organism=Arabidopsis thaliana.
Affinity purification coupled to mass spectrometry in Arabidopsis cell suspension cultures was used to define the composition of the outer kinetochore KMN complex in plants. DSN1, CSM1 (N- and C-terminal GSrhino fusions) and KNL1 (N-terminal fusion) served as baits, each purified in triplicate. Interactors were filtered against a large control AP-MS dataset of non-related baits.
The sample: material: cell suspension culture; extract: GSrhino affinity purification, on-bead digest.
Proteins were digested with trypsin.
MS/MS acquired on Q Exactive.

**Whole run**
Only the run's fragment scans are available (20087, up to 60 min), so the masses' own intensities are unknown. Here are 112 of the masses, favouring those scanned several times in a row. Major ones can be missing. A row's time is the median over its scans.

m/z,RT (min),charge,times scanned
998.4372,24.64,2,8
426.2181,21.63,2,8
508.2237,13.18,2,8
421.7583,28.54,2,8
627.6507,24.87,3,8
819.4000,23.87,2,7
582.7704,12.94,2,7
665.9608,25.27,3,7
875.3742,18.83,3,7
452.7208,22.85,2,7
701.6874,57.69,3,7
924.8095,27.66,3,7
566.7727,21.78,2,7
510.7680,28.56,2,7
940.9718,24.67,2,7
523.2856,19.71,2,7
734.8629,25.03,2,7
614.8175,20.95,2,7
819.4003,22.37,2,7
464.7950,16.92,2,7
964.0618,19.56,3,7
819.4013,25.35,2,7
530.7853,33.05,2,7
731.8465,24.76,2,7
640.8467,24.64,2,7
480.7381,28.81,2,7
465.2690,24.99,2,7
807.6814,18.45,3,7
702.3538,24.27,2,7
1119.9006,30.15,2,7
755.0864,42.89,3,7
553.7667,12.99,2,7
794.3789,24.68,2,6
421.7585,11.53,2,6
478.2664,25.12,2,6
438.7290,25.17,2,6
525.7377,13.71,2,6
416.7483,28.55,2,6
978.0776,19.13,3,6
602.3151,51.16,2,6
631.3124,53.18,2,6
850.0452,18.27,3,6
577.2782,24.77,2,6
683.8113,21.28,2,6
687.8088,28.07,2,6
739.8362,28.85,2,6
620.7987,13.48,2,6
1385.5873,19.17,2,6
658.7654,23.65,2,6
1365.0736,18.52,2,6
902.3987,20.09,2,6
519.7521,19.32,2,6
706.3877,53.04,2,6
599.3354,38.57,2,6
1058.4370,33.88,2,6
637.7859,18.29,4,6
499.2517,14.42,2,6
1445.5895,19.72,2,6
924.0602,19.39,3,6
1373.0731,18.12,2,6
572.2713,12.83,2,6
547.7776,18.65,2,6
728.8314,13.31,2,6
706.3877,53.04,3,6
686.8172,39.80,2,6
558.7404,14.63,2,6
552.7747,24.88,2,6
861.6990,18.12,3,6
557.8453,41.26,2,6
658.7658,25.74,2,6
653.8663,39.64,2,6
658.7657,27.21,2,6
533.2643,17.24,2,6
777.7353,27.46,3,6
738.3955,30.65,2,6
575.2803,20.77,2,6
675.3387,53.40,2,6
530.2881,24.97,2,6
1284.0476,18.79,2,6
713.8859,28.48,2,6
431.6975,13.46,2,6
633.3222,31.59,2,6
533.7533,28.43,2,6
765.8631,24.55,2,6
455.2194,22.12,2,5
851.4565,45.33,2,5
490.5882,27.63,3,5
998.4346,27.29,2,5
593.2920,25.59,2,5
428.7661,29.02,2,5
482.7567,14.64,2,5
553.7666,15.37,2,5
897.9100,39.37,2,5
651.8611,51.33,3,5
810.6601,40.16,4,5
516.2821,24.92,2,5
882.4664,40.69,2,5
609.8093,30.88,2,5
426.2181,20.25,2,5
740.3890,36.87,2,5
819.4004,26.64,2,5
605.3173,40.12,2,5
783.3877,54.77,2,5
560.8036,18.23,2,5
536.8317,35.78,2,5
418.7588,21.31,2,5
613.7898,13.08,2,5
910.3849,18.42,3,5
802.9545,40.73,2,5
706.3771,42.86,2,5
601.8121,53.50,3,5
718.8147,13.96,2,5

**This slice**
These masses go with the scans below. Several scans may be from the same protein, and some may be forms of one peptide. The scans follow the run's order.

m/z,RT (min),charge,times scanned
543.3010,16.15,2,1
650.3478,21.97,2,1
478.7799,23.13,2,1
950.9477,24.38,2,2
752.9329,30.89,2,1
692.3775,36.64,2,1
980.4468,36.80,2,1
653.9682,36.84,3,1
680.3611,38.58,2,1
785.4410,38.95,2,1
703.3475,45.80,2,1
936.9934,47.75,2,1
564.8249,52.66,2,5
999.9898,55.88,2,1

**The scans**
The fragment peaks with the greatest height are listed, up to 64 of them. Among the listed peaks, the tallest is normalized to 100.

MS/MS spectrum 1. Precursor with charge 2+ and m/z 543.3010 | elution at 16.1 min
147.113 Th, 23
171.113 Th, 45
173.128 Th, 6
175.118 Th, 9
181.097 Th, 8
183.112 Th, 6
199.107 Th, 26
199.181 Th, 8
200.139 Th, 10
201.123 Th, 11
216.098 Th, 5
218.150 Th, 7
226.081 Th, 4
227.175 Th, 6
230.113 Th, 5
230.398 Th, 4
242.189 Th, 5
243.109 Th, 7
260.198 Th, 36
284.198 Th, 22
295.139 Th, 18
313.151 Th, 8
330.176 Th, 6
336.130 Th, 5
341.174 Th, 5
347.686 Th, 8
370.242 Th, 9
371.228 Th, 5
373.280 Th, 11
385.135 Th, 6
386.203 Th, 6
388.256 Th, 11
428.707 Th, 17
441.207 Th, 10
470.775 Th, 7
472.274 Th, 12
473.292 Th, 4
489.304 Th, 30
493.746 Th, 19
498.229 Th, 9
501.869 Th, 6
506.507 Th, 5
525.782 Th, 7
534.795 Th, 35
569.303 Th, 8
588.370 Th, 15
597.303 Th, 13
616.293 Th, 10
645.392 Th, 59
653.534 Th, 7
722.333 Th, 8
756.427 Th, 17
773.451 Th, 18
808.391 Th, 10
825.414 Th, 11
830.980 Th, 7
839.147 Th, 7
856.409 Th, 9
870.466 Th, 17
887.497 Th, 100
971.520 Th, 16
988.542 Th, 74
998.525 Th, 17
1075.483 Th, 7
Sequence: PTNQGVTQLK, 0.90
Peaks accounted for: 147.113 (y1), 171.113 (a2), 173.128 (int VT-CO), 181.097 (b2-H2O), 183.112 (int VT-H2O), 199.107 (b2), 201.123 (int VT), 216.098 (int TN), 230.113 (int TQ), 242.189 (y2-H2O), 243.109 (int NQ), 260.198 (y2), 295.139 (b3-H2O), 313.151 (b3), 370.242 (y3-H2O), 371.228 (y3-NH3), 386.203 (int QGVT), 388.256 (y3), 441.207 (b4), 472.274 (y4-NH3), 489.304 (y4), 498.229 (b5), 534.795 (prec-NH3^2), 569.303 (a6), 588.370 (y5), 597.303 (b6), 645.392 (y6), 756.427 (y7-NH3), 773.451 (y7), 808.391 (b8-H2O), 870.466 (y8-NH3), 887.497 (y8), 971.520 (y9-NH3), 988.542 (y9)

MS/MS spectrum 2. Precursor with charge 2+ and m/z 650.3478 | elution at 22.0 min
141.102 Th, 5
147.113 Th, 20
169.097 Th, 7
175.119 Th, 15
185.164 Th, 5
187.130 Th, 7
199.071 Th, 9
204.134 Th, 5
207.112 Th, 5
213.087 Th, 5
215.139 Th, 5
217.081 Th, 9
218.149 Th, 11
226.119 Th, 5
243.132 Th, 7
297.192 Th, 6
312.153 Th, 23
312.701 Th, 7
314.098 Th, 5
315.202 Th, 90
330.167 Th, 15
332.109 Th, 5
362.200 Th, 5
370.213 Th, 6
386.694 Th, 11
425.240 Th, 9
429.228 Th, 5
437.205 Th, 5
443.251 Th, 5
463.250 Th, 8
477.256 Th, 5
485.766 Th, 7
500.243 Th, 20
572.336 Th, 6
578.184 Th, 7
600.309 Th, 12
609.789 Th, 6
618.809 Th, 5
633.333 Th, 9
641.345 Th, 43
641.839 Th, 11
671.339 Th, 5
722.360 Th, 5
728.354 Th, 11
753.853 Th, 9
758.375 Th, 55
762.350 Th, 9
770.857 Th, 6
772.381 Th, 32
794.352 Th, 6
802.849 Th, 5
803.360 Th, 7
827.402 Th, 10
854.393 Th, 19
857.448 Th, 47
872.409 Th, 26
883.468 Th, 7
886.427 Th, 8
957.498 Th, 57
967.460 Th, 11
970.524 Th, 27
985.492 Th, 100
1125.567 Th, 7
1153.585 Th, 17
Sequence: ESILVSAHTSAGK, 0.99
Source protein: DExH-box ATP-dependent RNA helicase DExH10 (HEN2, Q9ZVW2)
Peaks accounted for: 147.113 (y1), 199.071 (b2-H2O), 204.134 (y2), 217.081 (b2), 312.153 (b3-H2O), 330.167 (b3), 362.200 (y4), 425.240 (b4-H2O), 429.228 (y9^2), 443.251 (b4), 463.250 (y5), 477.256 (y10-NH3^2), 485.766 (y10^2), 600.309 (y6), 641.345 (prec-H2O^2), 641.839 (prec-NH3^2), 671.339 (y7), 758.375 (y8), 857.448 (y9), 970.524 (y10), 1153.585 (b12)

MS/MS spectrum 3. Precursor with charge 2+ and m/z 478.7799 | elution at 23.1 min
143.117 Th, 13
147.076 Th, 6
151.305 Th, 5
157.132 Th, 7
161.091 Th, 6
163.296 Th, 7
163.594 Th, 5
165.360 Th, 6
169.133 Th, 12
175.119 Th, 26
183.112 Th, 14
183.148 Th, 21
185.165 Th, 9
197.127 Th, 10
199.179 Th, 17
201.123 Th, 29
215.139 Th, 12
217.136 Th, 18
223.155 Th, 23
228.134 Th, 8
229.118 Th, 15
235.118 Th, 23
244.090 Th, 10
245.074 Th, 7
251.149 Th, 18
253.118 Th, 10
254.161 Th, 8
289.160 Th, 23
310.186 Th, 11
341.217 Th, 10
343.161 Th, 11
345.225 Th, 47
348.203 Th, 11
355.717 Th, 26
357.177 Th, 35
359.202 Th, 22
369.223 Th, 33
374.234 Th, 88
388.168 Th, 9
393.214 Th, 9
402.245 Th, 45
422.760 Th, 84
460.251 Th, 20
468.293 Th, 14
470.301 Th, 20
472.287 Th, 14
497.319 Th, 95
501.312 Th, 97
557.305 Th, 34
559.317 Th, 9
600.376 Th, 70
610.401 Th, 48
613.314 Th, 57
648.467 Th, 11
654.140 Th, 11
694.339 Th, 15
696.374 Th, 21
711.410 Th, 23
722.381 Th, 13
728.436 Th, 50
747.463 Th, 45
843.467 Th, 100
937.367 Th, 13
Sequence: IDQVVINR, 0.99
Source protein: Protein SDA1 (F3F19.18, Q9SAE9)
Peaks accounted for: 175.119 (y1), 201.123 (a2), 229.118 (b2), 289.160 (y2), 343.161 (int DQV), 357.177 (b3), 402.245 (y3), 501.312 (y4), 600.376 (y5), 711.410 (y6-NH3), 728.436 (y6), 843.467 (y7)

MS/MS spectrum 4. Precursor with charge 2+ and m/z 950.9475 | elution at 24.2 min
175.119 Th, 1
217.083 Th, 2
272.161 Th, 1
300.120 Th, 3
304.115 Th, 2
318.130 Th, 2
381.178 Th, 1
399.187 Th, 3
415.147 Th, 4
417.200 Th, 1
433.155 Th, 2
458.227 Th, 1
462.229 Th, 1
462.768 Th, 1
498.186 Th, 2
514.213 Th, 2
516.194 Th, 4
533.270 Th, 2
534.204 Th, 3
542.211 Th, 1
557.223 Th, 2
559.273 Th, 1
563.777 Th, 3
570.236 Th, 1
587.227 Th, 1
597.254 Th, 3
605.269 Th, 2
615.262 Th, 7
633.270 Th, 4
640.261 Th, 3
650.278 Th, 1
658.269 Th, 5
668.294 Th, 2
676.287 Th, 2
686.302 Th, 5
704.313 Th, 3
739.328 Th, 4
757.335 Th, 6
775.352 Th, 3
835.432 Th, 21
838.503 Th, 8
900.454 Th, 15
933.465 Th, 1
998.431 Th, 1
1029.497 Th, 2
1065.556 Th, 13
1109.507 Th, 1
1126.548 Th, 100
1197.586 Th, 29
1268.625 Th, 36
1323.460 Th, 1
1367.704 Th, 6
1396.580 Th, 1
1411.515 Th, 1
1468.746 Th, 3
Sequence: TDSETVAAPEPAAQATGER, 0.99
Source protein: HMG-Y-related protein A (HMGA, Q43386)
Peaks accounted for: 175.119 (y1), 217.083 (b2), 272.161 (int TVA), 300.120 (int SET-H2O), 304.115 (b3), 318.130 (int SET), 415.147 (b4-H2O), 417.200 (int SETV), 433.155 (b4), 462.229 (y4), 516.194 (b5-H2O), 533.270 (y5), 534.204 (b5), 563.777 (y11^2), 615.262 (b6-H2O), 633.270 (b6), 686.302 (b7-H2O), 704.313 (b7), 757.335 (b8-H2O), 775.352 (b8), 900.454 (y9), 1029.497 (y10), 1109.507 (y11-NH3), 1126.548 (y11), 1197.586 (y12), 1268.625 (y13), 1367.704 (y14), 1468.746 (y15)

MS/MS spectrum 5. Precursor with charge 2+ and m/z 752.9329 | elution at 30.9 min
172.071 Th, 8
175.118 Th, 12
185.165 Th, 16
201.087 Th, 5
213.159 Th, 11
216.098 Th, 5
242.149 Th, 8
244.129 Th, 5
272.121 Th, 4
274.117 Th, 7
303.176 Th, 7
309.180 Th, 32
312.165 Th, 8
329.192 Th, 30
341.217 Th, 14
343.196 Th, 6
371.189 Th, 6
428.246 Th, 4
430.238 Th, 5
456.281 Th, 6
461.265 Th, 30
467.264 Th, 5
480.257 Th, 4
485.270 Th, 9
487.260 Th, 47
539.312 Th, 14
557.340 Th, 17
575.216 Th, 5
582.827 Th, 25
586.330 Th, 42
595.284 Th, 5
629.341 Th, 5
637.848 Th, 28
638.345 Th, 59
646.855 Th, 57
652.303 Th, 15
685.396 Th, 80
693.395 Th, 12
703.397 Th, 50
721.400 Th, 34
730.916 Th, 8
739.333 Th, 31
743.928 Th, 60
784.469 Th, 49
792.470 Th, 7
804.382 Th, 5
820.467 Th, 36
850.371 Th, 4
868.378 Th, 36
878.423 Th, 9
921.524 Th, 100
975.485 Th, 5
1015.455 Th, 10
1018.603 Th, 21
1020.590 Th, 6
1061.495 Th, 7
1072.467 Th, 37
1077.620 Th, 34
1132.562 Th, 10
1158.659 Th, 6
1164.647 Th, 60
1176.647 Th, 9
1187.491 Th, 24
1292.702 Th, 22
Sequence: VLQSGVHVVVGTPGR, 0.99
Source protein: Eukaryotic initiation factor 4A-3 (TIF4A-3, Q9CAI7)
Peaks accounted for: 175.118 (y1), 185.165 (a2), 213.159 (b2), 216.098 (int QS), 242.149 (int LQ), 244.129 (int SGV), 312.165 (y3-NH3), 329.192 (y3), 341.217 (b3), 428.246 (b4), 430.238 (y4), 461.265 (y9^2), 467.264 (b5-H2O), 485.270 (b5), 487.260 (y5), 539.312 (y11^2), 582.827 (y12^2), 586.330 (y6), 637.848 (y13-H2O^2), 638.345 (y13-NH3^2), 646.855 (y13^2), 685.396 (y7), 703.397 (y14^2), 721.400 (b7), 743.928 (prec-H2O^2), 784.469 (y8), 792.470 (a8), 820.467 (b8), 921.524 (y9), 1018.603 (b10), 1020.590 (y10), 1077.620 (y11), 1158.659 (b12-H2O), 1164.647 (y12), 1292.702 (y13)

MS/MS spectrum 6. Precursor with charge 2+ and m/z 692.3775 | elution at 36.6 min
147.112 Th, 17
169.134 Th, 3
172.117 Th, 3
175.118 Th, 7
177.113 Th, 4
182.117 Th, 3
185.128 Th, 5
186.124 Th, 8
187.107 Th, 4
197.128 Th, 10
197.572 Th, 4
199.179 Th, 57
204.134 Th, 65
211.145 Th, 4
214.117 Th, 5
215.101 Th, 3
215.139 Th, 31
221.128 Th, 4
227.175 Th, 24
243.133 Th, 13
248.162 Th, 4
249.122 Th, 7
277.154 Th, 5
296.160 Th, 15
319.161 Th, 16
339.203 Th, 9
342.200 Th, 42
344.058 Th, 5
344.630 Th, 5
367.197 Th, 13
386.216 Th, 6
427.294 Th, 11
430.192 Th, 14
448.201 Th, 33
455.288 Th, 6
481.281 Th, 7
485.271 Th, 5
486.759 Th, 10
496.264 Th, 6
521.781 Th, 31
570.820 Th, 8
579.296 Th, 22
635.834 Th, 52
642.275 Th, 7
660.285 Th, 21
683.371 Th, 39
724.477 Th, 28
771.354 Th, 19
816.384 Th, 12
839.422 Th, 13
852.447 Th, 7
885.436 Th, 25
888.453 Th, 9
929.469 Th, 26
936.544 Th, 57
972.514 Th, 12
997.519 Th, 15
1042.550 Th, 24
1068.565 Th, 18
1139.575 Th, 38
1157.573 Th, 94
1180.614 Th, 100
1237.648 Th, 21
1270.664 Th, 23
Sequence: ILDLLRPDEN(+0.98)GK, 0.99
Source protein: Spliceosome-associated protein 130 A (SAP130A, P0DKL4)
Peaks accounted for: 147.112 (y1), 186.124 (y2-H2O), 187.107 (y2-NH3), 199.179 (a2), 204.134 (y2), 227.175 (b2), 319.161 (y3), 342.200 (b3), 427.294 (a4), 430.192 (y4-H2O), 448.201 (y4), 455.288 (b4), 521.781 (y9^2), 579.296 (y10^2), 635.834 (y11^2), 642.275 (y6-H2O), 660.285 (y6), 683.371 (prec-H2O^2), 724.477 (b6), 816.384 (y7), 929.469 (y8), 936.544 (b8), 1042.550 (y9), 1139.575 (y10-H2O), 1157.573 (y10), 1180.614 (b10), 1237.648 (b11), 1270.664 (y11)

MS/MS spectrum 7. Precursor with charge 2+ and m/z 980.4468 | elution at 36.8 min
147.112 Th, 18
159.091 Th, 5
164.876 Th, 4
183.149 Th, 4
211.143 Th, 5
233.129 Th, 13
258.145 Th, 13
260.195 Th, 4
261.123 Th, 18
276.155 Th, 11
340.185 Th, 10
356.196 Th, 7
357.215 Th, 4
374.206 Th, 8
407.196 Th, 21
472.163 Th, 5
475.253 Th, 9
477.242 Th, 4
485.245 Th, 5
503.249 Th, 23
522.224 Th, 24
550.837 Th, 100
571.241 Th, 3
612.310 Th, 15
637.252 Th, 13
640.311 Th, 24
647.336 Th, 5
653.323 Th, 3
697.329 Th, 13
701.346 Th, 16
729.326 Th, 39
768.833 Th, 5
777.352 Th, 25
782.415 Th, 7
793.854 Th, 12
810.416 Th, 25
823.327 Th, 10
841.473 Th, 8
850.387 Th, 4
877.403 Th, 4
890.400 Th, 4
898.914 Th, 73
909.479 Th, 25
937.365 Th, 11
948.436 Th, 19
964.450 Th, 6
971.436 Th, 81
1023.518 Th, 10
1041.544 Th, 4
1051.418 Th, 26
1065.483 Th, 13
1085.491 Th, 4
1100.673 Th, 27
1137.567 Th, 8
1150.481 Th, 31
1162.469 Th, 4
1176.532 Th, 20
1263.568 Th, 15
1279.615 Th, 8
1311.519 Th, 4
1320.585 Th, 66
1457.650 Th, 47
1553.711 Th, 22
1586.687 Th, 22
Sequence: YPIEHGIVNNWDDMEK, 0.99
Source protein: Actin-1 (ACT1, P0CJ46) (or a close relative)
Peaks accounted for: 147.112 (y1), 159.091 (immonium W), 183.149 (int PI-CO), 211.143 (int PI), 233.129 (a2), 258.145 (y2-H2O), 261.123 (b2), 276.155 (y2), 340.185 (int PIE), 356.196 (b3-H2O), 374.206 (b3), 407.196 (y3), 475.253 (a4), 477.242 (int PIEH), 485.245 (b4-H2O), 503.249 (b4), 522.224 (y4), 612.310 (a5), 637.252 (y5), 640.311 (b5), 653.323 (b11-H2O^2), 697.329 (b6), 729.326 (y12^2), 768.833 (b13-NH3^2), 777.352 (b13^2), 782.415 (a7), 793.854 (y13^2), 810.416 (b7), 823.327 (y6), 850.387 (y14^2), 890.400 (y15-NH3^2), 898.914 (y15^2), 909.479 (b8), 937.365 (y7), 971.436 (prec-H2O^2), 1023.518 (b9), 1051.418 (y8), 1137.567 (b10), 1150.481 (y9), 1263.568 (y10), 1320.585 (y11), 1457.650 (y12), 1553.711 (b13), 1586.687 (y13)

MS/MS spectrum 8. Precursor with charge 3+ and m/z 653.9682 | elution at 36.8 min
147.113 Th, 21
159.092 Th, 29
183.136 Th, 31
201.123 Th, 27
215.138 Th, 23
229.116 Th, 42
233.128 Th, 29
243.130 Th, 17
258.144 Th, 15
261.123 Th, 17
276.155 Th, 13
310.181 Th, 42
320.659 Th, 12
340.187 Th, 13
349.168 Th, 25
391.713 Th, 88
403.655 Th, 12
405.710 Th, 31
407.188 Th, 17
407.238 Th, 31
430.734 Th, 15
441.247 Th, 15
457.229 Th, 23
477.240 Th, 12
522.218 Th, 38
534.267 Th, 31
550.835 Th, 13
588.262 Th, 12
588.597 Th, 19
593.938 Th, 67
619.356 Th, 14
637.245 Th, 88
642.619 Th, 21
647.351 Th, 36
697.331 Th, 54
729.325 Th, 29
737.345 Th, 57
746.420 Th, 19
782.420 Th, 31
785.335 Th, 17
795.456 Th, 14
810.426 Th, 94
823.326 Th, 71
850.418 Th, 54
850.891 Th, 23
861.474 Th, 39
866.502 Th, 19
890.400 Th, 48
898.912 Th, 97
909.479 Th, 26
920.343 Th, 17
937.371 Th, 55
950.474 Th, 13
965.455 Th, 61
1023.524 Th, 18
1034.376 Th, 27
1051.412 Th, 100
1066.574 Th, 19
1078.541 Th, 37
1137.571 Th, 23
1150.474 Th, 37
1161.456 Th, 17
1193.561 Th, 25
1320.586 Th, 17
Same neutral mass as scan 7, at another charge and at about the same time. Shared peaks include scan 7's y5, y6, y7, y8, y9, y11, y12^2 and y15^2.
Sequence: YPIEHGIVNNWDDMEK, 0.99
Source protein: Actin-1 (ACT1, P0CJ46) (or a close relative)
Peaks accounted for: 147.113 (y1), 159.092 (immonium W), 233.128 (a2), 258.144 (y2-H2O), 261.123 (b2), 276.155 (y2), 320.659 (b5^2), 340.187 (int PIE), 349.168 (b6^2), 403.655 (y6-NH3^2), 405.710 (b7^2), 407.238 (int HGIV), 441.247 (int IVNN), 522.218 (y4), 534.267 (int PIEHG), 637.245 (y5), 647.351 (int PIEHGI), 697.331 (b6), 729.325 (y12^2), 785.335 (y13-NH3^2), 823.326 (y6), 890.400 (y15-NH3^2), 898.912 (y15^2), 909.479 (b8), 920.343 (y7-NH3), 937.371 (y7), 1023.524 (b9), 1034.376 (y8-NH3), 1051.412 (y8), 1137.571 (b10), 1150.474 (y9), 1320.586 (y11)

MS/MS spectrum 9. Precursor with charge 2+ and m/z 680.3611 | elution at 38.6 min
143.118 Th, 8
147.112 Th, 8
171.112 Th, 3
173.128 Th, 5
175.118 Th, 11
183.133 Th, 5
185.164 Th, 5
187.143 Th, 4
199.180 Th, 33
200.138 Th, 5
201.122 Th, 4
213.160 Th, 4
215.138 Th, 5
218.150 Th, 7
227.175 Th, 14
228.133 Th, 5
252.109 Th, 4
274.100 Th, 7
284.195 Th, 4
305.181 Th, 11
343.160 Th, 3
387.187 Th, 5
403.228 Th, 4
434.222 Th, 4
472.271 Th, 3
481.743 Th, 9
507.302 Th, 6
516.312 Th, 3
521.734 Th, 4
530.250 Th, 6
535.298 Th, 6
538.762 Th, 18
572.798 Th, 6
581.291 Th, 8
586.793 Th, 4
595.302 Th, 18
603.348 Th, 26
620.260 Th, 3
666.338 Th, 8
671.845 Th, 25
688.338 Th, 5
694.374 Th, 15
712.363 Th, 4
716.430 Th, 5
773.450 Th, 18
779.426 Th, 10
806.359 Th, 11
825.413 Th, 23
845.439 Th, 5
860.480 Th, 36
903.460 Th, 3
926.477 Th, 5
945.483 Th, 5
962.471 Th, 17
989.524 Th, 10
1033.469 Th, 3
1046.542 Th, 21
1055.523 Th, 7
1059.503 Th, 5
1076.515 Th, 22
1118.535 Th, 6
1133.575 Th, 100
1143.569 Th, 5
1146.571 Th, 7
Sequence: GLINHMLFESAK, 0.99
Source protein: Complex 1 LYR protein domain-containing protein (Q9LUU1)
Peaks accounted for: 143.118 (a2), 147.112 (y1), 171.112 (b2), 200.138 (y2-H2O), 201.122 (y2-NH3), 218.150 (y2), 284.195 (b3), 305.181 (y3), 434.222 (y4), 481.743 (y8^2), 507.302 (a5), 530.250 (y9-NH3^2), 535.298 (b5), 538.762 (y9^2), 581.291 (y5), 586.793 (y10-NH3^2), 595.302 (y10^2), 666.338 (b6), 671.845 (prec-NH3^2), 694.374 (y6), 779.426 (b7), 825.413 (y7), 962.471 (y8), 1055.523 (b9), 1076.515 (y9)

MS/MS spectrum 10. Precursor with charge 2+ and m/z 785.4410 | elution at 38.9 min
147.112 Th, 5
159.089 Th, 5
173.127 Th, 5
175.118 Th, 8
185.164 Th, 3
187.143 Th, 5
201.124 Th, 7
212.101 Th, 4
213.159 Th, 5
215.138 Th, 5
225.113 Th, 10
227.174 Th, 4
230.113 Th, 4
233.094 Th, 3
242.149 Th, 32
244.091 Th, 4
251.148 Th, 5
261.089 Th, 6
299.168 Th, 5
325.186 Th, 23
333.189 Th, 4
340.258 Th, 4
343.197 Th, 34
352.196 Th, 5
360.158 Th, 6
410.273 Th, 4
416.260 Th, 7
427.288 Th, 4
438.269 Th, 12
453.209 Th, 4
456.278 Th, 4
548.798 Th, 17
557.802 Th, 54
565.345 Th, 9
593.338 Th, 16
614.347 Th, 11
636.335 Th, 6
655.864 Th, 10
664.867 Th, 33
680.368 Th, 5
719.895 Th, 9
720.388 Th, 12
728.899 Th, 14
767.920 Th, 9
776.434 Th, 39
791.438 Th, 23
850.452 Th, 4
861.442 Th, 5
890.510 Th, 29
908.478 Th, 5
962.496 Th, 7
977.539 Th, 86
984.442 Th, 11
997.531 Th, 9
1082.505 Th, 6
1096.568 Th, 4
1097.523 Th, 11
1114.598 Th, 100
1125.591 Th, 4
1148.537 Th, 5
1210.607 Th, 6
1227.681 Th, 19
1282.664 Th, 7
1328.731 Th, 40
Sequence: IQTIHSVEVFGAIR, 0.99
Source protein: Spliceosome-associated protein 130 A (SAP130A, P0DKL4)
Peaks accounted for: 175.118 (y1), 187.143 (int TI-CO), 212.101 (int QT-H2O), 215.138 (int TI), 230.113 (int QT), 242.149 (b2), 251.148 (int IH), 325.186 (b3-H2O), 343.197 (b3), 352.196 (int TIH), 416.260 (y4), 438.269 (b4-H2O), 453.209 (int HSVE), 456.278 (b4), 548.798 (y10-H2O^2), 557.802 (y10^2), 565.345 (a5), 593.338 (b5), 614.347 (y11^2), 655.864 (y12-H2O^2), 664.867 (y12^2), 680.368 (b6), 719.895 (y13-H2O^2), 720.388 (y13-NH3^2), 728.899 (y13^2), 776.434 (prec-H2O^2), 791.438 (y7), 890.510 (y8), 908.478 (b8), 977.539 (y9), 1114.598 (y10), 1227.681 (y11), 1282.664 (b12), 1328.731 (y12)

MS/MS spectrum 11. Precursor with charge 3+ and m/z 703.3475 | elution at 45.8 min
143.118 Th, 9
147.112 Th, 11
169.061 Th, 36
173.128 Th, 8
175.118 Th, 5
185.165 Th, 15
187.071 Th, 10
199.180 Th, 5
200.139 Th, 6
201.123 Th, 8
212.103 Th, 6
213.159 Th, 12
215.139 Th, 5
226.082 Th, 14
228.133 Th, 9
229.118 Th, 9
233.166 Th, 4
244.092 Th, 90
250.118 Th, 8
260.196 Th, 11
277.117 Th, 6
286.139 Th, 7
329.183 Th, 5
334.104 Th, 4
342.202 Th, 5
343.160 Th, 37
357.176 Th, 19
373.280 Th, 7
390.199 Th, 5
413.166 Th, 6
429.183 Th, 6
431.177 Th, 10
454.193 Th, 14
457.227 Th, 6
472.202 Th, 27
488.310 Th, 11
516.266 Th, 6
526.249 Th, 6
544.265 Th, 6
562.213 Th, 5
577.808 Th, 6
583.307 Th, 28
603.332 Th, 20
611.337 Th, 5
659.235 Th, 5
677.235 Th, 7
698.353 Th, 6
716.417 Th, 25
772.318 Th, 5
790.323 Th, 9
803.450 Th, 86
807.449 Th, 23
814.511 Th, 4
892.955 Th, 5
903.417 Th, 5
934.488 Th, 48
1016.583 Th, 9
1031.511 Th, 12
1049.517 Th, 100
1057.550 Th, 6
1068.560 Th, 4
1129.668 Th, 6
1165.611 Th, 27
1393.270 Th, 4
Sequence: unassigned

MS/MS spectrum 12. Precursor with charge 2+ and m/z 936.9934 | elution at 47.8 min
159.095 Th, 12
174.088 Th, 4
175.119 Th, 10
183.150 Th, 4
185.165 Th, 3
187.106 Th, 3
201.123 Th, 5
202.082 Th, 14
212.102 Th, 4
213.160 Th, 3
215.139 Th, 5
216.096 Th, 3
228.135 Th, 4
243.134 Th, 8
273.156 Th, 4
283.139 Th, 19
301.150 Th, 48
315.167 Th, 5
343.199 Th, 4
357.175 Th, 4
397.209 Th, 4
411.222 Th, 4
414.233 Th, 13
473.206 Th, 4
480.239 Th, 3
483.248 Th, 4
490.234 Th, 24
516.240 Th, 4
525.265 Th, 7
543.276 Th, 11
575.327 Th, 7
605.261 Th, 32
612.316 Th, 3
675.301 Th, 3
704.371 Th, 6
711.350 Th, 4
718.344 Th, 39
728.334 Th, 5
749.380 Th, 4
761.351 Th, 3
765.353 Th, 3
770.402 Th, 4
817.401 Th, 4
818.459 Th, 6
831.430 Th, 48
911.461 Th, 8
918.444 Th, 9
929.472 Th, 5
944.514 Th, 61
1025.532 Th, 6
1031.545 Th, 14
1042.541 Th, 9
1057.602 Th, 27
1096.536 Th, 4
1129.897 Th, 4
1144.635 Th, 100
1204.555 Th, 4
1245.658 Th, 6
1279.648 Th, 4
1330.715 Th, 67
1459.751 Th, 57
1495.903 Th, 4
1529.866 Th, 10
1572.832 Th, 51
Sequence: NSVLEWSILLIDNSNR, 0.99
Source protein: Coatomer subunit delta (At5g05010, Q93Y22)
Peaks accounted for: 159.095 (immonium W), 174.088 (a2), 175.119 (y1), 185.165 (int VL-CO), 187.106 (int SV), 201.123 (int SI), 202.082 (b2), 213.160 (int VL), 215.139 (int LE-CO), 243.134 (int LE), 273.156 (a3), 283.139 (b3-H2O), 301.150 (b3), 397.209 (b4-NH3), 414.233 (b4), 473.206 (y4-NH3), 490.234 (y4), 525.265 (b5-H2O), 543.276 (b5), 605.261 (y5), 711.350 (b6-H2O), 718.344 (y6), 831.430 (y7), 911.461 (b8-H2O), 929.472 (b8), 944.514 (y8), 1025.532 (b9-NH3), 1057.602 (y9), 1144.635 (y10), 1330.715 (y11), 1459.751 (y12), 1572.832 (y13)

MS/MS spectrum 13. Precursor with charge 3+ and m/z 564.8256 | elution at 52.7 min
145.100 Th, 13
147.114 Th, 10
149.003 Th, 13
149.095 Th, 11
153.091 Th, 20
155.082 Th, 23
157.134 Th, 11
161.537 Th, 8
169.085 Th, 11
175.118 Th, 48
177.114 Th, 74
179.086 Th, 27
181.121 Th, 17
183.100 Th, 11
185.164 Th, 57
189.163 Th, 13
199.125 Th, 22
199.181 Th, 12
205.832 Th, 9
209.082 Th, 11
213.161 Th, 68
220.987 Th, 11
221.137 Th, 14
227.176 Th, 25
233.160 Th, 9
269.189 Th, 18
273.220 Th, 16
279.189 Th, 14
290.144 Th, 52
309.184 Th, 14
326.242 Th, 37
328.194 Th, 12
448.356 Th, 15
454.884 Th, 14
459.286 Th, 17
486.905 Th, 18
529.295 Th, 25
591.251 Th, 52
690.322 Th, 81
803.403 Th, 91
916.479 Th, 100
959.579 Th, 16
Sequence: not identified

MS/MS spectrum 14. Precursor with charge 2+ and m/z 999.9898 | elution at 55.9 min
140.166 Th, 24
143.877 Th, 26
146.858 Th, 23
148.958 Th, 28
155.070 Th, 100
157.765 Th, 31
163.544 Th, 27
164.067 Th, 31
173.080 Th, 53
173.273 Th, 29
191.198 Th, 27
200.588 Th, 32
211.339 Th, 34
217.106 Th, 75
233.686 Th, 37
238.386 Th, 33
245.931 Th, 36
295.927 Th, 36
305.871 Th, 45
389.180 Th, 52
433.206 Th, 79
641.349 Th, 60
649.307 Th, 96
Sequence: unidentified

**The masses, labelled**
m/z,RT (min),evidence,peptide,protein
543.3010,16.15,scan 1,PTNQGVTQLK,-
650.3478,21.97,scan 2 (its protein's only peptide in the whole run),ESILVSAHTSAGK,HEN2 (rests on one peptide)
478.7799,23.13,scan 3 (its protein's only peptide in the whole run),IDQVVINR,F3F19.18 (rests on one peptide)
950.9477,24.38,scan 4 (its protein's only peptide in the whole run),TDSETVAAPEPAAQATGER,HMGA (rests on one peptide)
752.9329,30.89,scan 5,VLQSGVHVVVGTPGR,TIF4A-3
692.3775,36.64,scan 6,ILDLLRPDEN(+0.98)GK,SAP130A
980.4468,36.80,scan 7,YPIEHGIVNNWDDMEK,ACT1 (or a close relative)
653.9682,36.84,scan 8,YPIEHGIVNNWDDMEK,ACT1 (or a close relative)
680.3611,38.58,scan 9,GLINHMLFESAK,Complex 1 LYR protein domain-containing protein (Q9LUU1)
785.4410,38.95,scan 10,IQTIHSVEVFGAIR,SAP130A
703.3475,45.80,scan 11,unassigned,-
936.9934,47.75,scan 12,NSVLEWSILLIDNSNR,At5g05010
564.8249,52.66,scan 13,unassigned,-
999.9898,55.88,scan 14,unassigned,-

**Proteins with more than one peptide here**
- Scans 6 and 10: 2 peptides of Spliceosome-associated protein 130 A (SAP130A, P0DKL4). These scans cover residues 37-62 of its 1214 residues.